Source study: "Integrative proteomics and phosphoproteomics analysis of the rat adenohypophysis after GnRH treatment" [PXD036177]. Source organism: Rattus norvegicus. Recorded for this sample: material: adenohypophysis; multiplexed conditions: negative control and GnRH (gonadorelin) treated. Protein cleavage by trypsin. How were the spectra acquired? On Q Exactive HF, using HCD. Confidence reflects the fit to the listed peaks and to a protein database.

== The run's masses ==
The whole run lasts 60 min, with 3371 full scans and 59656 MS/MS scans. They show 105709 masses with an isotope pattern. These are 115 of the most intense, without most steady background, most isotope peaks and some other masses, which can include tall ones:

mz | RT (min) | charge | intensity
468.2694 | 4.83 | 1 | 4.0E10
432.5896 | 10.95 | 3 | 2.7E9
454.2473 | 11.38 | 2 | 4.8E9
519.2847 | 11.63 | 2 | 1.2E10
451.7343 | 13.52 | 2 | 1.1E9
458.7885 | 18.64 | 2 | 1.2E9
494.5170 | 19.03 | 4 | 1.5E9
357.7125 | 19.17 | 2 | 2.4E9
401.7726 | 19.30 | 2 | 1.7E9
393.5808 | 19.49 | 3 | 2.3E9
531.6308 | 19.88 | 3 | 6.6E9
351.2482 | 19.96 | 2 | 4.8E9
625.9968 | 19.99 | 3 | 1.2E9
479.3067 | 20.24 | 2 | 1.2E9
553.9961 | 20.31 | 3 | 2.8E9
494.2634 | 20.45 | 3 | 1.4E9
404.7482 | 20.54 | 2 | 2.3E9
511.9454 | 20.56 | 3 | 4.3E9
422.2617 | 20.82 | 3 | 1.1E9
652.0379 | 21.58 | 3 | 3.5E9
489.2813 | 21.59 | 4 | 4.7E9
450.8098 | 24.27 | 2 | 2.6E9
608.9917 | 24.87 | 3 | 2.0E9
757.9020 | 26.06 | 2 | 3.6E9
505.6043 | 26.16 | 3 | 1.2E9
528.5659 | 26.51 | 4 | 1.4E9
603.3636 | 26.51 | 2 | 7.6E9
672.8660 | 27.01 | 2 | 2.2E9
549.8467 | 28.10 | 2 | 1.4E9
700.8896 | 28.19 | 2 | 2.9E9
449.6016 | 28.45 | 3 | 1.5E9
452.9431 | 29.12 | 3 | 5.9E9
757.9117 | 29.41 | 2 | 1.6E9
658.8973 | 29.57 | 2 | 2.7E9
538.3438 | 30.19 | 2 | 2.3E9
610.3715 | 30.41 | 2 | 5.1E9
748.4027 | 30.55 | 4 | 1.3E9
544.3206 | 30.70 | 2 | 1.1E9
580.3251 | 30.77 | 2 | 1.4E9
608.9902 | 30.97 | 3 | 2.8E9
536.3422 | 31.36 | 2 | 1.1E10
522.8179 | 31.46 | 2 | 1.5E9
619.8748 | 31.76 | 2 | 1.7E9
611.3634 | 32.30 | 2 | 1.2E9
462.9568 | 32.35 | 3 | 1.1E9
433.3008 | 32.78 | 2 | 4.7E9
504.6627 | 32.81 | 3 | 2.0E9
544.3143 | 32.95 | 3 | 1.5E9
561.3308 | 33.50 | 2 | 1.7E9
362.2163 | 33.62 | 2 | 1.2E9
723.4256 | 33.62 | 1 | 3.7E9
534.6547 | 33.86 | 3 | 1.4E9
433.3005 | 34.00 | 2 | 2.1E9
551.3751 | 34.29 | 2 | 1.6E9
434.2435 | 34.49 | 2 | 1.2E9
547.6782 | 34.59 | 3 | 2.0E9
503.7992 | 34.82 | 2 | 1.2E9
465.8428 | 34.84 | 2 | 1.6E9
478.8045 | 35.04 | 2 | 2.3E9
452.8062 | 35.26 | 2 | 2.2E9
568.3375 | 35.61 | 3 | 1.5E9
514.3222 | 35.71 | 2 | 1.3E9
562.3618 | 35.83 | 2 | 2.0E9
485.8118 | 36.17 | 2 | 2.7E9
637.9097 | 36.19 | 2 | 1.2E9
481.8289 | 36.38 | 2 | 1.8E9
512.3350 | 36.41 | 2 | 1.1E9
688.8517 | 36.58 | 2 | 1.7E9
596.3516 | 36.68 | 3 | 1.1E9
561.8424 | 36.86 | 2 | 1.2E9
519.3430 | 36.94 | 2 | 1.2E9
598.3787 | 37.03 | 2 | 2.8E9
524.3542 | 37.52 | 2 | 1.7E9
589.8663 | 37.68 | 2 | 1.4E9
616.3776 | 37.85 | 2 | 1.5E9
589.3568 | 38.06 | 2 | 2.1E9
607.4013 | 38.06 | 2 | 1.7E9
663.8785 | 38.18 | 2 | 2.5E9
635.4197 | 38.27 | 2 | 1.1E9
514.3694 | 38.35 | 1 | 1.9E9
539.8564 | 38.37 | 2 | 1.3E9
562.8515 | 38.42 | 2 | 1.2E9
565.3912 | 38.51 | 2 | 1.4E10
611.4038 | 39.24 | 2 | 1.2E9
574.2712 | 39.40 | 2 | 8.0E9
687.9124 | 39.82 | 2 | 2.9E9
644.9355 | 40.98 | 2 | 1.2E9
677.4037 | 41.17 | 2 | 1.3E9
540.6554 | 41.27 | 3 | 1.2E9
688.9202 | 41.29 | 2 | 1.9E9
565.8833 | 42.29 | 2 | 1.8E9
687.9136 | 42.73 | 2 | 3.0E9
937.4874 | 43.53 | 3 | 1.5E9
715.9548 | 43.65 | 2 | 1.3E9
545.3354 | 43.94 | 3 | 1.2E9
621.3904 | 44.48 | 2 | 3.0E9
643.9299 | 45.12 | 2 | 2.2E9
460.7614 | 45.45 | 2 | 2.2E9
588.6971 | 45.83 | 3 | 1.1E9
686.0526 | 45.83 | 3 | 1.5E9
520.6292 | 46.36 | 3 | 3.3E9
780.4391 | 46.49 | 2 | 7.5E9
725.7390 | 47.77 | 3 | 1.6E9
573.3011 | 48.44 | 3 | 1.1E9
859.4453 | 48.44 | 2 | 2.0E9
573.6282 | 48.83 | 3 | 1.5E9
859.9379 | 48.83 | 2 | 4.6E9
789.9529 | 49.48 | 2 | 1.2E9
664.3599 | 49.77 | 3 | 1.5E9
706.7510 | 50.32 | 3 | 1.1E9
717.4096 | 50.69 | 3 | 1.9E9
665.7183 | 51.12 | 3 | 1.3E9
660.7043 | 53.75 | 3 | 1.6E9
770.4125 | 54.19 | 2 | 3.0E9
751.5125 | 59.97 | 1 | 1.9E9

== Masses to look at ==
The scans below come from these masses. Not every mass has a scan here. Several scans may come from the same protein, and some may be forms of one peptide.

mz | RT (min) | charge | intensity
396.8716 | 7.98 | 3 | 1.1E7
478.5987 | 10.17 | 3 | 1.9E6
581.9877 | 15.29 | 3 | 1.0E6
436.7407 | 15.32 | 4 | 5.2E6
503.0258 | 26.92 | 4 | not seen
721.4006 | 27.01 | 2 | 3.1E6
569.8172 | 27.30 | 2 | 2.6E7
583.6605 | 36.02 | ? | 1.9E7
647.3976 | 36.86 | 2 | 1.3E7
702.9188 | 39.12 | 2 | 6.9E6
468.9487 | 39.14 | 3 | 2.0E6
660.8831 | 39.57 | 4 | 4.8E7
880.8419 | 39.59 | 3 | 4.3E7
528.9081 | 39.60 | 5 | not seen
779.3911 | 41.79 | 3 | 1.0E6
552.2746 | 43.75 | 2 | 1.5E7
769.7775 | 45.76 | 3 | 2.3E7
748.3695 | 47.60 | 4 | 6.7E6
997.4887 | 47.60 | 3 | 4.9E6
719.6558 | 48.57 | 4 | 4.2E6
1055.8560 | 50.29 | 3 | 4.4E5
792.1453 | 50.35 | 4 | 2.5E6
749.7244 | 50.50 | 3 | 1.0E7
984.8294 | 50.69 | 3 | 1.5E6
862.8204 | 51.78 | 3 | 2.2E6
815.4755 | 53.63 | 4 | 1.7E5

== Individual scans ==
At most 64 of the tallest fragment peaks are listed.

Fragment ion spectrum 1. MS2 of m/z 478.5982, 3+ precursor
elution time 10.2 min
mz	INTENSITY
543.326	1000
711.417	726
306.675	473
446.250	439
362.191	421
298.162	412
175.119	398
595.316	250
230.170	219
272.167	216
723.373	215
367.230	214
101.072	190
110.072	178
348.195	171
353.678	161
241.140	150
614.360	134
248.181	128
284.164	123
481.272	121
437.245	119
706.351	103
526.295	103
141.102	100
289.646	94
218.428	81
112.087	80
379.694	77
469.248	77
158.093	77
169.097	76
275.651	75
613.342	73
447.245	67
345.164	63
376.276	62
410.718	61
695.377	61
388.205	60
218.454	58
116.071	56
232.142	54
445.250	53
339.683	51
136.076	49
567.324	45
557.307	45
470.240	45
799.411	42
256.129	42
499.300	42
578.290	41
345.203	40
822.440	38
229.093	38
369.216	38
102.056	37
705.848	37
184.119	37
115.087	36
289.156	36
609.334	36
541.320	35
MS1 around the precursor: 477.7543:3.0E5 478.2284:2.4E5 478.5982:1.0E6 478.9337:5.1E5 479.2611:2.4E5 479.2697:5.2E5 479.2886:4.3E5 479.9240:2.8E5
Sequence: [+229.1629]-HNNQPAPGTLR
Posterior probability: 99%
Alternatives: nothing close
From: SECIS binding protein 2-like (Secisbp2l, D4A7V0)
Peaks accounted for:
- 101.072: imm(Q)
- 110.072: imm(H)
- 112.087: imm(R-NH3)
- 141.102: int(PA-CO)
- 158.093: y1-NH3
- 169.097: int(PA)
- 175.119: y1
- 184.119: b1²⁺
- 229.093: int(NN)
- 230.170: cleaved tag
- 241.140: b2²⁺
- 256.129: int(PGT)
- 272.167: y5²⁺
- 289.156: b3-H2O²⁺
- 289.646: b3-NH3²⁺
- 298.162: b3²⁺
- 353.678: b4-NH3²⁺
- 362.191: b4²⁺
- 367.230: b1
- 369.216: int(PGTL)
- 410.718: b5²⁺
- 481.272: b2
- 526.295: y5-NH3
- 543.326: y5
- 567.324: a3
- 578.290: b3-NH3
- 595.316: b3
- 614.360: y6
- 695.377: a4
- 706.351: b4-NH3
- 711.417: y7
- 723.373: b4

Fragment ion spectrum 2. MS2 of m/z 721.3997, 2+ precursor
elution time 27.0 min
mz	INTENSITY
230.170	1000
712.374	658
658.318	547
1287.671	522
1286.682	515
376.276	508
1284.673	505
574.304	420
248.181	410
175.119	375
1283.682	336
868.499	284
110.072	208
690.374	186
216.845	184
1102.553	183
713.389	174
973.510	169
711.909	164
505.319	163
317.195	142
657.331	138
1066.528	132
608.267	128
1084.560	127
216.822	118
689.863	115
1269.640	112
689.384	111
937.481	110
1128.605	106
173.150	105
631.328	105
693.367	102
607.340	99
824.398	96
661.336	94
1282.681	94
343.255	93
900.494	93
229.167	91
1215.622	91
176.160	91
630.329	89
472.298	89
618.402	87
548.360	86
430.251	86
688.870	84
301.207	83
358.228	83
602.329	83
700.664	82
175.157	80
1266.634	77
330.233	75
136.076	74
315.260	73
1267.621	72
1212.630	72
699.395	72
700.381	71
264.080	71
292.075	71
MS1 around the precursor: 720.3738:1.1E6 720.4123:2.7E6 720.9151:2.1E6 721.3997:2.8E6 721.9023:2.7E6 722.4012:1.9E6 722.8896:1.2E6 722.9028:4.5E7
Sequence: [+229.1629]-GATDSYIEK[+229.1629]
Posterior probability: 99%
Alternatives: nothing close
From: DNA-directed RNA polymerase subunit beta (Polr3b, A0ABK0L8N3)
Peaks accounted for:
- 136.076: imm(Y)
- 230.170: cleaved tag
- 330.233: a2
- 358.228: b2
- 376.276: y1
- 505.319: y2
- 574.304: b4
- 618.402: y3
- 661.336: b5
- 824.398: b6
- 868.499: y5
- 937.481: b7
- 1066.528: b8

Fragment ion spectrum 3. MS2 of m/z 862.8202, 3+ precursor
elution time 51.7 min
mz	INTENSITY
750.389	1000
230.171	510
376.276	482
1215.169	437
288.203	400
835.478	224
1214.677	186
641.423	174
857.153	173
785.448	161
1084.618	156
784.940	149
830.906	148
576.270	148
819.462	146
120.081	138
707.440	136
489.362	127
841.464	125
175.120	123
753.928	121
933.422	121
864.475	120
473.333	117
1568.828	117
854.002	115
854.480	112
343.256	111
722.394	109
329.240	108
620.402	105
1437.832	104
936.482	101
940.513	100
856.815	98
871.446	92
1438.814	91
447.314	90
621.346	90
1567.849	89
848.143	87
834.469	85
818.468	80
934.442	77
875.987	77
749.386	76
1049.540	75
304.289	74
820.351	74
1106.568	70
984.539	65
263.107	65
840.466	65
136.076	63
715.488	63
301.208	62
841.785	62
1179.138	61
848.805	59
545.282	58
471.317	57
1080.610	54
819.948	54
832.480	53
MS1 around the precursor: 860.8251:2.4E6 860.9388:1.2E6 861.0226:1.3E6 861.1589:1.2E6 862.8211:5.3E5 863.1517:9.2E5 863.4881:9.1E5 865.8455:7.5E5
Sequence: no confident match

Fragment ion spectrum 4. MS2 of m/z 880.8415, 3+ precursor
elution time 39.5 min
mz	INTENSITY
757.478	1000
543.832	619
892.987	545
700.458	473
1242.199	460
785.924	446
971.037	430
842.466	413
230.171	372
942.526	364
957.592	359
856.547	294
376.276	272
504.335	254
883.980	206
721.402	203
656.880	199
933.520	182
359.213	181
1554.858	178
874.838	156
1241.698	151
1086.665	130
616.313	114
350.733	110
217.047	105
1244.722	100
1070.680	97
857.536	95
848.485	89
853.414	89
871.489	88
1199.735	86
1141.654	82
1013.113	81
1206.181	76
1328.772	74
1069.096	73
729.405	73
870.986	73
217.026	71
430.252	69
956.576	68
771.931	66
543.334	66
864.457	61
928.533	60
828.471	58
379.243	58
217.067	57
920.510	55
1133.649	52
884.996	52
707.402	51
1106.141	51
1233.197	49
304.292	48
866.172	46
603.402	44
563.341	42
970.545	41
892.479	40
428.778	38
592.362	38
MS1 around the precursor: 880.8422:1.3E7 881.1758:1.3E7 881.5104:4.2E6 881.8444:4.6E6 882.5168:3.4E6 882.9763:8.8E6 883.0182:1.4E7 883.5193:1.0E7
Sequence: [+229.1629]-EAGELK[+229.1629]PEEEITVGPVQK[+229.1629]
Posterior probability: 99%
Alternatives: nothing close
From: Coatomer subunit beta (Copb1, P23514)
Peaks accounted for:
- 230.171: cleaved tag
- 350.733: y4²⁺
- 359.213: b1
- 376.276: y1
- 379.243: y5²⁺
- 428.778: y6²⁺
- 430.252: b2
- 504.335: y2
- 543.832: b6²⁺
- 592.362: b7²⁺
- 603.402: y3
- 616.313: b4
- 656.880: b8²⁺
- 700.458: y4
- 721.402: b9²⁺
- 729.405: b5
- 757.478: y5
- 785.924: b10²⁺
- 842.466: b11²⁺
- 856.547: y6
- 874.838: p-H2O³⁺
- 883.980: b12-H2O²⁺
- 892.987: b12²⁺
- 933.520: b13-H2O²⁺
- 942.526: b13²⁺
- 956.576: y13²⁺
- 957.592: y7
- 971.037: b14²⁺
- 1013.113: y14²⁺
- 1069.096: b16²⁺
- 1070.680: y8
- 1086.665: b6
- 1106.141: y16²⁺
- 1141.654: y17²⁺
- 1199.735: y9
- 1328.772: y10
- 1554.858: y12

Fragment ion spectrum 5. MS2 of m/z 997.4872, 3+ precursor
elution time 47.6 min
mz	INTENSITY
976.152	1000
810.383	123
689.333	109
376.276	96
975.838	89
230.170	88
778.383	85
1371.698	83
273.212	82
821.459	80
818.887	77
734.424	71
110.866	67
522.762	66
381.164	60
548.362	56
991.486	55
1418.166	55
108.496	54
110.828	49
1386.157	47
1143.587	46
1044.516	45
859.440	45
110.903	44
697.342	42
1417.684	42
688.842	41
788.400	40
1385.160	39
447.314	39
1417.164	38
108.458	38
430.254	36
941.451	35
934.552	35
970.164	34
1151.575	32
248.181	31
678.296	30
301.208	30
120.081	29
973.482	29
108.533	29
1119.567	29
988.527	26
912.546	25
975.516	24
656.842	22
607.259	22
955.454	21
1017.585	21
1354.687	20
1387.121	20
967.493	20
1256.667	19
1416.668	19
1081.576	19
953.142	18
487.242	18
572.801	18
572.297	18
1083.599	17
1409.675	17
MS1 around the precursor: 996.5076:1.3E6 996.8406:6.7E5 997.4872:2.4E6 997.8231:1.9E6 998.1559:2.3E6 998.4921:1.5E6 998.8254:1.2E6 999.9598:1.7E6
Sequence: [+229.1629]-AEGSDVANAVLDGADC[+57.0215]IM[+15.9949]LSGETAK[+229.1629] with a sodium ion in place of a proton (+21.982 Da); the site is not settled
Posterior probability: 90%
Alternatives: nothing close
From: Pyruvate kinase PKM (Pkm, P11980)
Peaks accounted for:
- 230.170: cleaved tag
- 273.212: a1
- 301.208: b1
- 376.276: y1
- 430.254: b2
- 447.314: y2
- 548.362: y3
- 689.333: b5
- 734.424: y5
- 778.383: y13-CH4SO²⁺
- 788.400: b6
- 810.383: y13²⁺
- 821.459: y6
- 859.440: b7
- 934.552: y7
- 973.482: b8
- 976.152: p-CH4SO³⁺
- 991.486: p-H2O³⁺
- 1017.585: y8-CH4SO
- 1044.516: b9
- 1081.576: y8
- 1119.567: y20-CH4SO²⁺
- 1143.587: b10
- 1151.575: y20²⁺
- 1256.667: b11
- 1354.687: y10
- 1371.698: b12

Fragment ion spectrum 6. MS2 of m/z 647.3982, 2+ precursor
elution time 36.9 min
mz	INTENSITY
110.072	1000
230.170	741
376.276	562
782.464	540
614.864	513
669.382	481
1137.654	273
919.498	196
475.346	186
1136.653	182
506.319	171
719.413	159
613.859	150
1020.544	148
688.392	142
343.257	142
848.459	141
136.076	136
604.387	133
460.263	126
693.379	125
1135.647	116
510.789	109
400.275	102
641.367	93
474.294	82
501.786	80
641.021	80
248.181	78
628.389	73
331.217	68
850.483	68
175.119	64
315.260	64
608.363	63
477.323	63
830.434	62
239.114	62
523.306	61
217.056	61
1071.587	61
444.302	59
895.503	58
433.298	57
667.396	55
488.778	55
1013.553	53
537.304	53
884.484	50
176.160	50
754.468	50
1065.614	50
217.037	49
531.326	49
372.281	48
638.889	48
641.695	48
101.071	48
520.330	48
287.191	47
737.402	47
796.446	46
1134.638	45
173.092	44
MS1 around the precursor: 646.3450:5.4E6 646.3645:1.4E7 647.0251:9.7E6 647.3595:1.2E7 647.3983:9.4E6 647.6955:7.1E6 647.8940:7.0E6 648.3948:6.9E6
Sequence: [+229.1629]-TIIETMK[+229.1629]
Posterior probability: 90%
Alternatives: nothing close
From: SH3 domain-containing kinase-binding protein 1 (Sh3kbp1, Q925Q9)
Peaks accounted for:
- 230.170: cleaved tag
- 331.217: b1
- 376.276: y1
- 444.302: b2
- 608.363: y3
- 737.402: y4
- 850.483: y5

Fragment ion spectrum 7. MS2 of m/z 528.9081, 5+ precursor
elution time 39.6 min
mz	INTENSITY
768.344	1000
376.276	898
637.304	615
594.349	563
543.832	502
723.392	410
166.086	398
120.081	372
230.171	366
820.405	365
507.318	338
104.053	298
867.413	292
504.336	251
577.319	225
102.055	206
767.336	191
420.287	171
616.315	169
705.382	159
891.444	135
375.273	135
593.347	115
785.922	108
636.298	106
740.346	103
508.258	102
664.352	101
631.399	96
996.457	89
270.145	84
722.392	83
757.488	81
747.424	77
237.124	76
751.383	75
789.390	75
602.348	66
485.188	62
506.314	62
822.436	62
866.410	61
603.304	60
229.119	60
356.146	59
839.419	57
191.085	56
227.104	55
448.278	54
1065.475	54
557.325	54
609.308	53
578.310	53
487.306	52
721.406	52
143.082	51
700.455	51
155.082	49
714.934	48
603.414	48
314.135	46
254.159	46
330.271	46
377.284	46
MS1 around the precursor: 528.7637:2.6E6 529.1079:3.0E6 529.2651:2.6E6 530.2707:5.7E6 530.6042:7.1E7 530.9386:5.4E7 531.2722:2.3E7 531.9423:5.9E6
The same neutral mass as scan 4, in a different charge state and at about the same time. Shared peaks include that scan's b4, b6²⁺, b9²⁺, b10²⁺, y1, y2, y4 and y5.
Sequence: [+229.1629]-EAGELK[+229.1629]PEEEITVGPVQK[+229.1629]
Posterior probability: 99%
Alternatives: nothing close
From: Coatomer subunit beta (Copb1, P23514)
Peaks accounted for:
- 102.055: imm(E)
- 230.171: cleaved tag
- 356.146: int(PEE)
- 376.276: y1
- 485.188: int(PEEE)
- 487.306: y2-NH3
- 504.336: y2
- 543.832: b6²⁺
- 616.315: b4
- 700.455: y4
- 721.406: b9²⁺
- 757.488: y5
- 785.922: b10²⁺

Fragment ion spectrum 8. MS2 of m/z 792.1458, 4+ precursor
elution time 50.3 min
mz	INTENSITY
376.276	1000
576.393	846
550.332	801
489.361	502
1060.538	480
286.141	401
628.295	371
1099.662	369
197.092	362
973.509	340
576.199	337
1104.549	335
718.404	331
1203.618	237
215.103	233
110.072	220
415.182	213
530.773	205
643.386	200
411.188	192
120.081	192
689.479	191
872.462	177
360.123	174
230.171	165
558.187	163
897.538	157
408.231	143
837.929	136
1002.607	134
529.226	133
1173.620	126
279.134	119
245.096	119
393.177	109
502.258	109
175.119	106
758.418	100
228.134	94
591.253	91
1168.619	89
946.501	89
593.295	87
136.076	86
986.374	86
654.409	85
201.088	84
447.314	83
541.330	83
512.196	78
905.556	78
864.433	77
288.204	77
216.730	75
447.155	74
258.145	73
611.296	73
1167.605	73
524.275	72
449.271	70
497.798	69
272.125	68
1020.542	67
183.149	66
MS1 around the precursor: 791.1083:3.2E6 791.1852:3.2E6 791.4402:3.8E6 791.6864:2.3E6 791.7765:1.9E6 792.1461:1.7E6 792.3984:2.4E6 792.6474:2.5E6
Sequence: [+42.0106]-TAAENVC[+57.0215]YTLINVPM[+15.9949]DSEPPSEISLK[+229.1629]
Posterior probability: 99%
Alternatives: nothing close
From: Coatomer subunit beta (Copb1, P23514)
Peaks accounted for:
- 136.076: imm(Y)
- 197.092: b2-H2O
- 201.088: int(AE)
- 215.103: b2
- 228.134: int(IN)
- 230.171: cleaved tag
- 245.096: int(PM[+15.9949])
- 258.145: a3
- 272.125: int(AAE)
- 286.141: b3
- 360.123: int(PM[+15.9949]D)
- 376.276: y1
- 411.188: int(SEPP)
- 415.182: b4
- 447.155: int(PM[+15.9949]DS)
- 489.361: y2
- 512.196: b5-NH3
- 524.275: int(PPSEI)
- 529.226: b5
- 541.330: y8-H2O²⁺
- 550.332: y8²⁺
- 576.199: int(PM[+15.9949]DSE)
- 576.393: y3
- 628.295: b6
- 689.479: y4
- 837.929: y13²⁺
- 905.556: y6
- 1002.607: y7
- 1099.662: y8
Apparently also in the isolation window: [+229.1629]-M[+15.9949]LLDPMGGIVMTNDGNAILR, charge 3, m/z 792.75; its peaks: y1 175.119, y2 288.204, y6 643.386, b4 718.404, y7 758.418, y8 872.462, b6 946.501, y9 973.509, b8 1060.538, y10 1104.549, b9 1173.620, y11 1203.618

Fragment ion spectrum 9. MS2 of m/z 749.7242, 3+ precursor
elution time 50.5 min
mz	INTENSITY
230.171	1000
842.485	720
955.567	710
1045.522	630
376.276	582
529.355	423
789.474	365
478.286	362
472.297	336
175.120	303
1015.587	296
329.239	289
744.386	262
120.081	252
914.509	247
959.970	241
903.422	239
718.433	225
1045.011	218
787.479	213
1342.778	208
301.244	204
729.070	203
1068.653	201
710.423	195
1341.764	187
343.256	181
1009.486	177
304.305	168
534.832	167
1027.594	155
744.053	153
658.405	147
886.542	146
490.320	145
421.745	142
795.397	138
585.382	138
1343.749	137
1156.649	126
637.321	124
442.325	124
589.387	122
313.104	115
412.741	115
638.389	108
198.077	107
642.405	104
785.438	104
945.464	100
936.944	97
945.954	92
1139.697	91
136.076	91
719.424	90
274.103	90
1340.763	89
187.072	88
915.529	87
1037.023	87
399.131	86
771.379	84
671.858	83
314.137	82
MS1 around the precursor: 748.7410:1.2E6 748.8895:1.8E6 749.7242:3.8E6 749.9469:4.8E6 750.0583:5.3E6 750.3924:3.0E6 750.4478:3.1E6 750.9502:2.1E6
Sequence: [+229.1629]-VLSEC[+57.0215]SPLMNDIFNK[+229.1629] with a sodium ion in place of a proton (+21.982 Da); the site is not settled
Posterior probability: 90%
Alternatives: nothing close
From: Coatomer subunit beta (Copb1, P23514)
Peaks accounted for:
- 120.081: imm(F)
- 230.171: cleaved tag
- 301.244: a1
- 329.239: b1
- 376.276: y1
- 442.325: b2
- 490.320: y2
- 529.355: b3
- 658.405: b4
- 671.858: y9²⁺
- 744.053: p-NH3³⁺
- 744.386: p-NH3³⁺+i
- 795.397: y11²⁺
- 903.422: y13²⁺
- 959.970: y14²⁺

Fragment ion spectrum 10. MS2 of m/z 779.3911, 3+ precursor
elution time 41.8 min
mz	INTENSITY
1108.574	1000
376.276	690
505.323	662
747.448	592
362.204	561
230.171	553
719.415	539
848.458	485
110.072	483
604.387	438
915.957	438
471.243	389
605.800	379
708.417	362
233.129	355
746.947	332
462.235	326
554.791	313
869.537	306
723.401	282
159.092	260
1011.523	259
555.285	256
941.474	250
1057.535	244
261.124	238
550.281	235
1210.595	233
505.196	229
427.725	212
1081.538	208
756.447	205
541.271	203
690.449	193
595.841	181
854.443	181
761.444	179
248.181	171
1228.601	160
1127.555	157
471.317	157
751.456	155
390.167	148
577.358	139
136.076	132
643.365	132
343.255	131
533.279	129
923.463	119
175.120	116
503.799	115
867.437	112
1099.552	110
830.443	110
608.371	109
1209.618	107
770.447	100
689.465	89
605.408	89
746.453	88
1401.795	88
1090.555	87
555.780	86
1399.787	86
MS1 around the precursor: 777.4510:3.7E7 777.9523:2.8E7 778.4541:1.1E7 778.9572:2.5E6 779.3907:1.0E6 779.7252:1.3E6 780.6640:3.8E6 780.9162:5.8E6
Sequence: [+229.1629]-LQHDMSWTPYEDVEK[+229.1629]
Posterior probability: 99%
Alternatives: nothing close
From: Similar to human chromosome 1 open reading frame 50 (C5h1orf50, D4A7G9)
Peaks accounted for:
- 110.072: imm(H)
- 136.076: imm(Y)
- 159.092: imm(W)
- 230.171: cleaved tag
- 233.129: int(PY-CO)
- 261.124: int(PY)
- 343.255: b1
- 362.204: b4²⁺
- 376.276: y1
- 390.167: int(PYE)
- 427.725: b5²⁺
- 462.235: b6-H2O²⁺
- 471.243: b6²⁺
- 471.317: b2
- 505.196: int(PYED)
- 505.323: y2
- 554.791: y7²⁺
- 604.387: y3
- 605.800: b8-H2O²⁺
- 608.371: b3
- 719.415: y4
- 723.401: b4
- 830.443: y5-H2O
- 848.458: y5
- 854.443: b5
- 923.463: b6-H2O
- 941.474: b6
- 1011.523: y6
- 1090.555: y7-H2O
- 1099.552: a7
- 1108.574: y7
- 1127.555: b7
- 1209.618: y8
- 1210.595: b8-H2O
- 1228.601: b8

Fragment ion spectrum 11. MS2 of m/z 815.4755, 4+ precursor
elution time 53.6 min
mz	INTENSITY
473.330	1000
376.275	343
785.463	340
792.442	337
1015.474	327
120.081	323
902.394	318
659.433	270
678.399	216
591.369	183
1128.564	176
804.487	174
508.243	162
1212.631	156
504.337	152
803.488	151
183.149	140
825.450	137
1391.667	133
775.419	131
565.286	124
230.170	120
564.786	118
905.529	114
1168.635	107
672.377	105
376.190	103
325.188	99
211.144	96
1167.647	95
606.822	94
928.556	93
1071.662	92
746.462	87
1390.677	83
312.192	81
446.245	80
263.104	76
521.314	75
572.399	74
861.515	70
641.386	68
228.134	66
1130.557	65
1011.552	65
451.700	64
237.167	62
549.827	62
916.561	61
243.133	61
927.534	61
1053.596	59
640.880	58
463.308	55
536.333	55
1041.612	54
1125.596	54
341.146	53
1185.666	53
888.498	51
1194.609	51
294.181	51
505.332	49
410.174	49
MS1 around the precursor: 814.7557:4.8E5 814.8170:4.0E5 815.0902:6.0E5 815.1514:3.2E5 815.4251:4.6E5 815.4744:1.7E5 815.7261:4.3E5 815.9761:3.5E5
Sequence: [+229.1629]-VLDDLPENSPINIVQTPIPITTSVPK[+229.1629]
Posterior probability: 90%
Alternatives: nothing close
From: SECIS binding protein 2-like (Secisbp2l, D4A7V0)
Peaks accounted for:
- 230.170: cleaved tag
- 237.167: y2²⁺
- 294.181: int(TPI-H2O)
- 312.192: int(TPI)
- 325.188: int(PIN)
- 341.146: int(PEN)
- 376.275: y1
- 473.330: y2
- 536.333: y8²⁺
- 572.399: y3
- 659.433: y4
- 672.377: b4
- 785.463: b5
- 861.515: y6
- 1011.552: b7
- 1071.662: y8
- 1125.596: b8
- 1194.609: b9-H2O
- 1212.631: b9
Apparently also in the isolation window: [+229.1629]-SEPDDELLFDFLNSSQK[+229.1629], charge 3, m/z 814.76; its peaks: b2 446.245, y2 504.337, y3 591.369, y4 678.399, y5 792.442, b6 902.394, y6 905.529, b7 1015.474, b8 1128.564

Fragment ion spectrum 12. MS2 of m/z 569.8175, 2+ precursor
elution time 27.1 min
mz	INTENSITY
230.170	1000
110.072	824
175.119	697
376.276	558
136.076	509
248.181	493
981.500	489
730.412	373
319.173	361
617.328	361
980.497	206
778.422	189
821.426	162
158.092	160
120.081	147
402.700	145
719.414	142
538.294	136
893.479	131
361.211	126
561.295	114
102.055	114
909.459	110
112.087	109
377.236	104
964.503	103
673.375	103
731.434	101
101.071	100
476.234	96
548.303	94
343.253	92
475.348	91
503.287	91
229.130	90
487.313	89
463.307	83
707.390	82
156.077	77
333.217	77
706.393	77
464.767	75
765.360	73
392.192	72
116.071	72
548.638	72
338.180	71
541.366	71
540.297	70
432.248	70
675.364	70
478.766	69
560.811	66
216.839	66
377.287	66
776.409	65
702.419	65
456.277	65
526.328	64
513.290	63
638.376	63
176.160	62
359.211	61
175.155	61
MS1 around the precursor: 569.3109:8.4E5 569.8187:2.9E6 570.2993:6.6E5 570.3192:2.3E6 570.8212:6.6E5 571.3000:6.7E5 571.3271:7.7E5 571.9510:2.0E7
Sequence: [+229.1629]-MAANLYAR
Posterior probability: 99%
Alternatives: nothing close
From: Coatomer subunit beta (Copb1, P23514)
Peaks accounted for:
- 112.087: imm(R-NH3)
- 136.076: imm(Y)
- 158.092: y1-NH3
- 175.119: y1
- 229.130: y2-NH3
- 230.170: cleaved tag
- 333.217: a1
- 361.211: b1
- 392.192: y3-NH3
- 432.248: b2
- 503.287: b3
- 560.811: p-H2O²⁺
- 617.328: b4
- 702.419: a5
- 707.390: y6
- 730.412: b5
- 778.422: y7
- 893.479: b6

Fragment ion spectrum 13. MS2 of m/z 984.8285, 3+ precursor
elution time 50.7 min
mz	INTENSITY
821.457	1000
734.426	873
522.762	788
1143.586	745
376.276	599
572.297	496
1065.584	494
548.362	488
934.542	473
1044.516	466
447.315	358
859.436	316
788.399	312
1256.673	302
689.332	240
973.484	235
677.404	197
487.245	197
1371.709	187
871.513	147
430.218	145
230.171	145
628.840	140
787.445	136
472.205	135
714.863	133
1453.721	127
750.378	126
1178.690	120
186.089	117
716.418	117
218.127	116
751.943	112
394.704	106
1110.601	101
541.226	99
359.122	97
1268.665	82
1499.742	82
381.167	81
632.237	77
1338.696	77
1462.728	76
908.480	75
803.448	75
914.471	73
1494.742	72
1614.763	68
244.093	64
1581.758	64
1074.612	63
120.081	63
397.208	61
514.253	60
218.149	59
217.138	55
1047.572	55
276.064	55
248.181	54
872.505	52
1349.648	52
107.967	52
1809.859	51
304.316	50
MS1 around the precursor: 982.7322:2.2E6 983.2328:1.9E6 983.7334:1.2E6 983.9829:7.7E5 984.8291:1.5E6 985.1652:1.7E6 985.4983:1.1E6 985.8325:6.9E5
Compared with scan 5, the neutral mass is about 37.98 Da lighter. The peaks in common include scan 5's b11, b12, y1, y2, y3, y5, y6 and y7.
Sequence: [+229.1629]-AEGSDVANAVLDGADC[+57.0215]IMLSGETAK[+229.1629]
Posterior probability: 99%
Alternatives: nothing close
From: Pyruvate kinase PKM (Pkm, P11980)
Peaks accounted for:
- 186.089: int(AN)
- 230.171: cleaved tag
- 244.093: int(DGA)
- 276.064: int(DC[+57.0215])
- 359.122: int(DGAD)
- 376.276: y1
- 447.315: y2
- 548.362: y3
- 677.404: y4
- 689.332: b5
- 716.418: y5-H2O
- 734.426: y5
- 788.399: b6
- 803.448: y6-H2O
- 821.457: y6
- 859.436: b7
- 934.542: y7
- 973.484: b8
- 1044.516: b9
- 1047.572: y8-H2O
- 1065.584: y8
- 1143.586: b10
- 1256.673: b11
- 1338.696: y10
- 1371.709: b12
- 1453.721: y11

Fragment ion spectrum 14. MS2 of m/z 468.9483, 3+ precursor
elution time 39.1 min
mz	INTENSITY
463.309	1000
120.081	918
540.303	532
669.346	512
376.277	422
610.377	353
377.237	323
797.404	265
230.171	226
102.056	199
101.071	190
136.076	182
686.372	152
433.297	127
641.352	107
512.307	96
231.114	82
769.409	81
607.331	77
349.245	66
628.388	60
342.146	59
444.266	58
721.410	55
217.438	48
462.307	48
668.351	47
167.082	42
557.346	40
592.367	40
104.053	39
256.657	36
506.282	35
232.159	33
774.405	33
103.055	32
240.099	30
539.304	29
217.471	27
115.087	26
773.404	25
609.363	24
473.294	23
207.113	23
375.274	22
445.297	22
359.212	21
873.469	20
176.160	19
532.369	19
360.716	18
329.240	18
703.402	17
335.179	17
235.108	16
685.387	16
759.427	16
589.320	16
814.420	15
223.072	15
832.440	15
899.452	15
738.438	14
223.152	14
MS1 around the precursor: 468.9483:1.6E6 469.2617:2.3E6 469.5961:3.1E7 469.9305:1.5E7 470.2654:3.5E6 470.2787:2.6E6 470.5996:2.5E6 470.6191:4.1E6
Sequence: [+229.1629]-VN[+0.9840]LAMNVGK[+229.1629]
Posterior probability: 99%
Alternatives: nothing close
From: Pyruvate kinase PKM (Pkm, P11980)
Peaks accounted for:
- 104.053: imm(M)
- 230.171: cleaved tag
- 329.240: b1
- 376.277: y1
- 433.297: y2
- 444.266: b2
- 532.369: y3
- 557.346: b3
- 610.377: b4-H2O
- 628.388: b4
- 759.427: b5
- 873.469: b6

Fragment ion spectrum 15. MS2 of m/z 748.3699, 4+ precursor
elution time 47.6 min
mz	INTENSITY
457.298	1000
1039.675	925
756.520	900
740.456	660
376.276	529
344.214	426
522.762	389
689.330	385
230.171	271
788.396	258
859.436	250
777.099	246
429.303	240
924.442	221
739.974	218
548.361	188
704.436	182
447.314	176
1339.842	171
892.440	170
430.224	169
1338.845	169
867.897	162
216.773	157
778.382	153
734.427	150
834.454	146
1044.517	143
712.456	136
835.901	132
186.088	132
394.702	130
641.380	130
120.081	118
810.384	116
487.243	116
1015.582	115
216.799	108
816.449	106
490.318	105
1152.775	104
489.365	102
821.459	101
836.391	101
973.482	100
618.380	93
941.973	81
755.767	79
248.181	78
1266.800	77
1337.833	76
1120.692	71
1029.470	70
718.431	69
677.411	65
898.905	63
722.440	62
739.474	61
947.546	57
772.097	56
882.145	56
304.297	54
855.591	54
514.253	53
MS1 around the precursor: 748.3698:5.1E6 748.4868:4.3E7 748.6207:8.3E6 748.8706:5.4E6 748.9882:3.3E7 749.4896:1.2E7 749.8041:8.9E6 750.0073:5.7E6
The same neutral mass as scan 5, at another charge and at about the same time. Recurring here: that scan's b8, b9, y1, y2, y3, y5, y6 and y13²⁺.
Sequence: [+229.1629]-AEGSDVANAVLDGADC[+57.0215]IM[+15.9949]LSGETAK[+229.1629] + a sodium ion in place of a proton (+21.982 Da) (site open)
Posterior probability: 90%
Alternatives: nothing close
From: Pyruvate kinase PKM (Pkm, P11980)
Peaks accounted for:
- 230.171: cleaved tag
- 376.276: y1
- 429.303: y2-H2O
- 447.314: y2
- 548.361: y3
- 689.330: b5
- 734.427: y5
- 778.382: y13-CH4SO²⁺
- 788.396: b6
- 810.384: y13²⁺
- 821.459: y6
- 835.901: y14-CH4SO²⁺
- 859.436: b7
- 867.897: y14²⁺
- 892.440: y15-CH4SO²⁺
- 924.442: y15²⁺
- 973.482: b8
- 1044.517: b9

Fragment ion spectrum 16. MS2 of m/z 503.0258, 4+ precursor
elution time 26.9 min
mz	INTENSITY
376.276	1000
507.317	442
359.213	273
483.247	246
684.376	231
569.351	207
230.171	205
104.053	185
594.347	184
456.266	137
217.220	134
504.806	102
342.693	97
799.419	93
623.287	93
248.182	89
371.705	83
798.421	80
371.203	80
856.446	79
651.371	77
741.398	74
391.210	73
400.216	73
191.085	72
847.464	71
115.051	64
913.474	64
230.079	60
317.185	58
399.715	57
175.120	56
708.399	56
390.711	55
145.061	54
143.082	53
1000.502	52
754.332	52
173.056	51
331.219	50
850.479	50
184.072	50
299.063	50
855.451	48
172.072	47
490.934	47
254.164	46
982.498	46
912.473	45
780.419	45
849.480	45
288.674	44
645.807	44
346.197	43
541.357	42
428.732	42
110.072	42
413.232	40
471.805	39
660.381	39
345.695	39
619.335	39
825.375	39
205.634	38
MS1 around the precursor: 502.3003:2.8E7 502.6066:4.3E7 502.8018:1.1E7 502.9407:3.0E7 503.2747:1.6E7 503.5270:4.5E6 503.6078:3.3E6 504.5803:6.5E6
Sequence: no confident match

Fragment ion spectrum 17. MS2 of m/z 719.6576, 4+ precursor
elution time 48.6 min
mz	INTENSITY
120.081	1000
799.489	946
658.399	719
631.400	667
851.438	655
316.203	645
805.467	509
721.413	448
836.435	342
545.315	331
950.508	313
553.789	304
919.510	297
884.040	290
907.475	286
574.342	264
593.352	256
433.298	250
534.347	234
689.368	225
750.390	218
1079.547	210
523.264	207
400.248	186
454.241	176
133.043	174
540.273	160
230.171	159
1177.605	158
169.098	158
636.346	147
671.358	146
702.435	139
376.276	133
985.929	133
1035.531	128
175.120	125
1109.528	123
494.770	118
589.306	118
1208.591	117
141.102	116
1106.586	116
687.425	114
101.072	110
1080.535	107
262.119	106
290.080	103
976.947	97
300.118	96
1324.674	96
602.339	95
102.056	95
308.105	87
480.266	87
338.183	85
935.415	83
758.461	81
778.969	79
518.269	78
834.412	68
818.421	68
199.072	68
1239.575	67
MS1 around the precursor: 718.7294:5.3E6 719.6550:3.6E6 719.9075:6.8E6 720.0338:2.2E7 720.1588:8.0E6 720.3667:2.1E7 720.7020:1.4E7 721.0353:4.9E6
Sequence: [+229.1629]-AATESFASDPILYRPVAVALDT[-18.0106]K[+229.1629]
Posterior probability: 25%
Alternatives: [+229.1629]-AATESFASDPILYRPVAVALD[-18.0106]TK[+229.1629], probability 15%
Positional isomers that this scan does not fully resolve.
From: Pyruvate kinase PKM (Pkm, P11980), if the peptide is right
Peaks accounted for under the best match:
- 102.056: imm(E)
- 120.081: imm(F)
- 230.171: cleaved tag
- 300.118: int(SDP)
- 376.276: y1
- 574.342: y3
- 602.339: b4
- 671.358: b5-H2O
- 687.425: y4
- 689.368: b5
- 758.461: y5
- 778.969: y12²⁺
- 818.421: b6-H2O
- 836.435: b6
- 884.040: y14²⁺
- 907.475: b7
- 1109.528: b9

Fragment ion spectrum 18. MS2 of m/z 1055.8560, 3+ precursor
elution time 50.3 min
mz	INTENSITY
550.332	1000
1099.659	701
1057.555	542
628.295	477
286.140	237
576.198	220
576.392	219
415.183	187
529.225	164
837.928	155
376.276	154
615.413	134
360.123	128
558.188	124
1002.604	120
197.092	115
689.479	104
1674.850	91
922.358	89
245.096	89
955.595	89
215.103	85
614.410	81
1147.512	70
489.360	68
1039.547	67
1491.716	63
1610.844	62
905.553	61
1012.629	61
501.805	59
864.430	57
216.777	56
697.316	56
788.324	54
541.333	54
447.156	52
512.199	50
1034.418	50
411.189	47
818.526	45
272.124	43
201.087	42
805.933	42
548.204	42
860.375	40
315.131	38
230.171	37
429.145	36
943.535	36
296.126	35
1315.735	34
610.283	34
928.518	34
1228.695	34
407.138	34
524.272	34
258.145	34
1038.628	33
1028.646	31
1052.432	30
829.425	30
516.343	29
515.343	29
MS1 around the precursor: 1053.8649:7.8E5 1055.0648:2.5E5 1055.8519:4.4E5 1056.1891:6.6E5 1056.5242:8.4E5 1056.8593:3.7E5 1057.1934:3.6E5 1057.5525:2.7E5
The same neutral mass as scan 8, at another charge and at about the same time. Shared peaks include that scan's y2, y3, y4, y6, y7, y8, y8²⁺ and y13²⁺.
Sequence: [+42.0106]-TAAENVC[+57.0215]YTLINVPM[+15.9949]DSEPPSEISLK[+229.1629]
Posterior probability: 99%
Alternatives: nothing close
From: Coatomer subunit beta (Copb1, P23514)
Peaks accounted for:
- 197.092: b2-H2O
- 201.087: int(AE)
- 215.103: b2
- 230.171: cleaved tag
- 245.096: int(PM[+15.9949])
- 258.145: a3
- 272.124: int(AAE)
- 286.140: b3
- 315.131: int(AEN)
- 360.123: int(PM[+15.9949]D)
- 376.276: y1
- 411.189: int(SEPP)
- 415.183: b4
- 447.156: int(PM[+15.9949]DS)
- 489.360: y2
- 501.805: y7²⁺
- 512.199: b5-NH3
- 524.272: int(PPSEI)
- 529.225: b5
- 550.332: y8²⁺
- 576.198: int(PM[+15.9949]DSE)
- 576.392: y3
- 610.283: b6-H2O
- 628.295: b6
- 689.479: y4
- 788.324: b7
- 805.933: y13-CH4SO²⁺
- 818.526: y5
- 837.928: y13²⁺
- 905.553: y6
- 1002.604: y7
- 1034.418: b9-H2O
- 1052.432: b9
- 1099.659: y8
- 1147.512: b10-H2O
- 1228.695: y9
- 1315.735: y10
- 1491.716: b13
- 1610.844: y13-CH4SO
- 1674.850: y13

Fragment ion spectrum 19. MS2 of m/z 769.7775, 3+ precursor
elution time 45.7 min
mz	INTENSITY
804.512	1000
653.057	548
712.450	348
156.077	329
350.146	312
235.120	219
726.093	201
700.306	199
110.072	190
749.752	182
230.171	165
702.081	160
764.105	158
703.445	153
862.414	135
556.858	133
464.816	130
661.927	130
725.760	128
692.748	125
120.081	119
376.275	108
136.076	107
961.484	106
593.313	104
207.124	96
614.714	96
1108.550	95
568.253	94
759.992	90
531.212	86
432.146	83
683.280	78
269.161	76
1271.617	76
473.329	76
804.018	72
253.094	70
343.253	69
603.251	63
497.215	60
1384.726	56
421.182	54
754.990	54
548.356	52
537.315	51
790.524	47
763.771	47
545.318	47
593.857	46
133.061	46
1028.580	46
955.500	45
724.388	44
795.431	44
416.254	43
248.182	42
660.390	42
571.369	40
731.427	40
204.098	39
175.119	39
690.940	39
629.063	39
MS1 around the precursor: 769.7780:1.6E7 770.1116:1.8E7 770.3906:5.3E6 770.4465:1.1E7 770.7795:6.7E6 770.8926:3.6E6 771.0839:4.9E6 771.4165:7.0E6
Sequence: [+229.1629]-LVEK[+229.1629]PSPLTLAPHDFAN
Posterior probability: 99%
Alternatives: nothing close
From: Coatomer subunit beta (Copb1, P23514)
Peaks accounted for:
- 110.072: imm(H)
- 120.081: imm(F)
- 133.061: y1
- 204.098: y2
- 230.171: cleaved tag
- 343.253: b1
- 350.146: int(PHD)
- 421.182: int(APHD)
- 464.816: b4²⁺
- 497.215: int(PHDF)
- 556.858: b6²⁺
- 568.253: int(PHDFA)
- 571.369: b3
- 603.251: y5
- 661.927: b8²⁺
- 683.280: y6-NH3
- 700.306: y6
- 703.445: b9-H2O²⁺
- 712.450: b9²⁺
- 759.992: b10-H2O²⁺
- 763.771: p-H2O³⁺
- 764.105: p-NH3³⁺
- 804.512: b11²⁺

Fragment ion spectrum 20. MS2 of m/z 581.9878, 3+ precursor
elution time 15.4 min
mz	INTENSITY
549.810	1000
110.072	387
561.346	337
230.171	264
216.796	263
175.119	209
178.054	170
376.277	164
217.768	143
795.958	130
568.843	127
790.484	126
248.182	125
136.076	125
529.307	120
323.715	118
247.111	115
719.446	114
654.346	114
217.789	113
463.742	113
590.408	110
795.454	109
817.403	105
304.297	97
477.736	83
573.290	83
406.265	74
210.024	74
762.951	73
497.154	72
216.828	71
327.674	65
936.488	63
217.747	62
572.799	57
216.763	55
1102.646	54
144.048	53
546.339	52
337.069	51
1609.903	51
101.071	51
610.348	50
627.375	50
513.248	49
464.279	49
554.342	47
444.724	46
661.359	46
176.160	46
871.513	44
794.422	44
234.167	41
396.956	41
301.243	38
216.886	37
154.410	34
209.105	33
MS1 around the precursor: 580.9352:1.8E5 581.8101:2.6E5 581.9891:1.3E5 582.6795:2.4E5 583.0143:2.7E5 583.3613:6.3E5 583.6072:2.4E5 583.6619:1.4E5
Sequence: [+229.1629]-GTHEYHAETIK[+229.1629]
Posterior probability: 99%
Alternatives: nothing close
From: Pyruvate kinase PKM (Pkm, P11980)
Peaks accounted for:
- 110.072: imm(H)
- 136.076: imm(Y)
- 230.171: cleaved tag
- 327.674: b4²⁺
- 376.277: y1
- 464.279: y6²⁺
- 477.736: b6²⁺
- 513.248: b7²⁺
- 590.408: y3
- 654.346: b4
- 719.446: y4
- 790.484: y5
- 817.403: b5

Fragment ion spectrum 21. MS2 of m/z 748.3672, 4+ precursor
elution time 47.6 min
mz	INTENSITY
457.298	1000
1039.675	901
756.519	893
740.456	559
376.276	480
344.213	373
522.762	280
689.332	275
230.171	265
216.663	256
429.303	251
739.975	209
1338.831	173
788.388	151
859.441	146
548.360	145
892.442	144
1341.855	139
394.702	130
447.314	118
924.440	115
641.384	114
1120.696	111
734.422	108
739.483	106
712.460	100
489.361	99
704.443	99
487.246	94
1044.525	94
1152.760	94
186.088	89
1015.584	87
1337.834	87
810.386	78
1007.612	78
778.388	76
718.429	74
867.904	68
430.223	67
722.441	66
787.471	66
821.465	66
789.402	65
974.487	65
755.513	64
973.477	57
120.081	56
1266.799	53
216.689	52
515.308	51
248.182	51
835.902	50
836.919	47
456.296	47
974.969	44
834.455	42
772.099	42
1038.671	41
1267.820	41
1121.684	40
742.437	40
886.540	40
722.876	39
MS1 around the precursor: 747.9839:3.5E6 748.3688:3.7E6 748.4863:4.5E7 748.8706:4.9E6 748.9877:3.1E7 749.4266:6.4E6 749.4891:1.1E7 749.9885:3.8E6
Same neutral mass as scan 5, in a different charge state and at about the same time. Recurring here: scan 5's b8, b9, y1, y2, y3, y5, y6 and y13²⁺.
Sequence: [+229.1629]-AEGSDVANAVLDGADC[+57.0215]IM[+15.9949]LSGETAK[+229.1629] plus a sodium ion in place of a proton (+21.982 Da), site not determined
Posterior probability: 90%
Alternatives: nothing close
From: Pyruvate kinase PKM (Pkm, P11980)
Peaks accounted for:
- 230.171: cleaved tag
- 376.276: y1
- 429.303: y2-H2O
- 447.314: y2
- 548.360: y3
- 689.332: b5
- 734.422: y5
- 778.388: y13-CH4SO²⁺
- 788.388: b6
- 810.386: y13²⁺
- 821.465: y6
- 835.902: y14-CH4SO²⁺
- 859.441: b7
- 867.904: y14²⁺
- 892.442: y15-CH4SO²⁺
- 924.440: y15²⁺
- 973.477: b8
- 974.487: b8+i
- 1044.525: b9

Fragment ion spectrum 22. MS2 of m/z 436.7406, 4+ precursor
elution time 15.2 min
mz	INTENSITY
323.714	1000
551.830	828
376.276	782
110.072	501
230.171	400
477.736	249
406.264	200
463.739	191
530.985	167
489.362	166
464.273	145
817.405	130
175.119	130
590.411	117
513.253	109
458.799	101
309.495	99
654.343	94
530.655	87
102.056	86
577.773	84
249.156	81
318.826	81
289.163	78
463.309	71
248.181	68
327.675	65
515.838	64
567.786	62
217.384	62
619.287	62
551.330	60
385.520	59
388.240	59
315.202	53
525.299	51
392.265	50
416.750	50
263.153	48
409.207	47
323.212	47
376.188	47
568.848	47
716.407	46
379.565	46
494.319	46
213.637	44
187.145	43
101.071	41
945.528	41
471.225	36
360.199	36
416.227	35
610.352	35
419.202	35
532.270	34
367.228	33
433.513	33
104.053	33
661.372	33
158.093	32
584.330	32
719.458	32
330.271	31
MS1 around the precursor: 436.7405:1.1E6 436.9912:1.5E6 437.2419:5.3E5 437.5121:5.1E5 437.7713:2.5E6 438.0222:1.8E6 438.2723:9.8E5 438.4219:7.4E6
The same neutral mass as scan 20, at another charge and at about the same time. Recurring here: that scan's b4²⁺, b5, b6²⁺, b7²⁺, y1, y3, y4 and y6²⁺.
Sequence: [+229.1629]-GTHEYHAETIK[+229.1629]
Posterior probability: 99%
Alternatives: nothing close
From: Pyruvate kinase PKM (Pkm, P11980)
Peaks accounted for:
- 102.056: imm(E)
- 110.072: imm(H)
- 230.171: cleaved tag
- 263.153: b3²⁺
- 318.826: b6³⁺
- 327.675: b4²⁺
- 376.276: y1
- 385.520: b8³⁺
- 388.240: b2
- 409.207: b5²⁺
- 419.202: b9³⁺
- 464.273: y6²⁺
- 477.736: b6²⁺
- 489.362: y2
- 513.253: b7²⁺
- 525.299: b3
- 577.773: b8²⁺
- 590.411: y3
- 654.343: b4
- 719.458: y4
- 817.405: b5

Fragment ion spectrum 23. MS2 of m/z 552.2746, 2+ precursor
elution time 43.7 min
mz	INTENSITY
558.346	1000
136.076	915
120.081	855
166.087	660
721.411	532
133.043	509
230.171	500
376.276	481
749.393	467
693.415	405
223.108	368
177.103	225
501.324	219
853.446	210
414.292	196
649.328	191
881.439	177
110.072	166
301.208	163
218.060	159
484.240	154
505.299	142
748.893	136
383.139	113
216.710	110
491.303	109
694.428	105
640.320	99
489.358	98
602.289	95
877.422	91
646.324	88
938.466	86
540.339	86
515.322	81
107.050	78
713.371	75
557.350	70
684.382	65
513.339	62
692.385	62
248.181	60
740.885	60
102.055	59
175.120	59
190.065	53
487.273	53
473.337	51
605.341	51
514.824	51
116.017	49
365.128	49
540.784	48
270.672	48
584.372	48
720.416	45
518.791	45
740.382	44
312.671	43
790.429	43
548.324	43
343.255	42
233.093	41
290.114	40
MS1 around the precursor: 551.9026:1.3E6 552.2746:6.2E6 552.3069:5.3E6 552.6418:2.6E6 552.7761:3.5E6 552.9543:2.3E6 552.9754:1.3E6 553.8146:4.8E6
Sequence: [+229.1629]-ALSGYC[+57.0215]GF
Posterior probability: 99%
Alternatives: nothing close
From: Coatomer subunit beta (Copb1, P23514)
Peaks accounted for:
- 120.081: imm(F)
- 133.043: imm(C(cam))
- 136.076: imm(Y)
- 166.087: y1
- 190.065: int(C[+57.0215]G-CO)
- 218.060: int(C[+57.0215]G)
- 223.108: y2
- 230.171: cleaved tag
- 301.208: b1
- 365.128: y3-H2O
- 383.139: y3
- 414.292: b2
- 501.324: b3
- 540.339: b4-H2O
- 558.346: b4
- 693.415: a5
- 721.411: b5
- 853.446: a6
- 881.439: b6
- 938.466: b7

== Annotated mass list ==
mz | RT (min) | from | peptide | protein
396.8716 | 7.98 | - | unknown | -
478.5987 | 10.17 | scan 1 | [+229.1629]-HNNQPAPGTLR | Secisbp2l
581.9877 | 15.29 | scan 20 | [+229.1629]-GTHEYHAETIK[+229.1629] | Pkm
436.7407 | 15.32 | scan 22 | [+229.1629]-GTHEYHAETIK[+229.1629] | Pkm
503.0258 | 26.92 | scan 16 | unknown | -
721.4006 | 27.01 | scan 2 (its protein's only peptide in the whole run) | [+229.1629]-GATDSYIEK[+229.1629] | Polr3b (rests on one peptide)
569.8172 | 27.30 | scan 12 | [+229.1629]-MAANLYAR | Copb1
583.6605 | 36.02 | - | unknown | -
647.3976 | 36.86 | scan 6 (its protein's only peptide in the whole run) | [+229.1629]-TIIETMK[+229.1629] | Sh3kbp1 (rests on one peptide)
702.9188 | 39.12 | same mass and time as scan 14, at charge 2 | [+229.1629]-VN[+0.9840]LAMNVGK[+229.1629] | Pkm
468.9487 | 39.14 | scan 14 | [+229.1629]-VN[+0.9840]LAMNVGK[+229.1629] | Pkm
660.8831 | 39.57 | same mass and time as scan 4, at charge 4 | [+229.1629]-EAGELK[+229.1629]PEEEITVGPVQK[+229.1629] | Copb1
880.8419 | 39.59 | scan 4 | [+229.1629]-EAGELK[+229.1629]PEEEITVGPVQK[+229.1629] | Copb1
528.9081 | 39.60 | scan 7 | [+229.1629]-EAGELK[+229.1629]PEEEITVGPVQK[+229.1629] | Copb1
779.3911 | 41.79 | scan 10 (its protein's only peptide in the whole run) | [+229.1629]-LQHDMSWTPYEDVEK[+229.1629] | C5h1orf50 (rests on one peptide)
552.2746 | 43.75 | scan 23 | [+229.1629]-ALSGYC[+57.0215]GF | Copb1
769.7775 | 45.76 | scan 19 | [+229.1629]-LVEK[+229.1629]PSPLTLAPHDFAN | Copb1
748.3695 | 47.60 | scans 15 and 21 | [+229.1629]-AEGSDVANAVLDGADC[+57.0215]IM[+15.9949]LSGETAK[+229.1629] + a sodium ion in place of a proton (+21.982 Da) (site open) | Pkm
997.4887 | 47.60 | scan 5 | [+229.1629]-AEGSDVANAVLDGADC[+57.0215]IM[+15.9949]LSGETAK[+229.1629] + a sodium ion in place of a proton (+21.982 Da) (site open) | Pkm
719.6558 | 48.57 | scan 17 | [+229.1629]-AATESFASDPILYRPVAVALDT[-18.0106]K[+229.1629] (only a guess) | Pkm, if the peptide is right
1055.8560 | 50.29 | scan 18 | [+42.0106]-TAAENVC[+57.0215]YTLINVPM[+15.9949]DSEPPSEISLK[+229.1629] | Copb1
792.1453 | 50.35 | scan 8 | [+42.0106]-TAAENVC[+57.0215]YTLINVPM[+15.9949]DSEPPSEISLK[+229.1629] | Copb1
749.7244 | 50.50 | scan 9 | [+229.1629]-VLSEC[+57.0215]SPLMNDIFNK[+229.1629] with a sodium ion in place of a proton (+21.982 Da) (unlocalised) | Copb1
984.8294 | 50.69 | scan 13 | [+229.1629]-AEGSDVANAVLDGADC[+57.0215]IMLSGETAK[+229.1629] | Pkm
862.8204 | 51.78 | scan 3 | unknown | -
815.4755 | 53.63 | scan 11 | [+229.1629]-VLDDLPENSPINIVQTPIPITTSVPK[+229.1629] | Secisbp2l

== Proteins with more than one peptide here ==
- Scans 1 and 11: 2 peptides of SECIS binding protein 2-like (Secisbp2l, D4A7V0). These scans cover residues 279-289 and 420-445 of its 1093 residues.
- Scans 4, 7, 8, 9, 12, 18, 19 and 23: 6 peptides of Coatomer subunit beta (Copb1, P23514). These scans cover residues 2-27, 496-513, 619-633, 768-784 and 883-898 of its 953 residues.
- Scans 5, 13, 14, 15, 20, 21 and 22: 3 peptides of Pyruvate kinase PKM (Pkm, P11980). These scans cover residues 79-89, 343-367 and 490-498 of its 531 residues. Scan 17 may belong here too.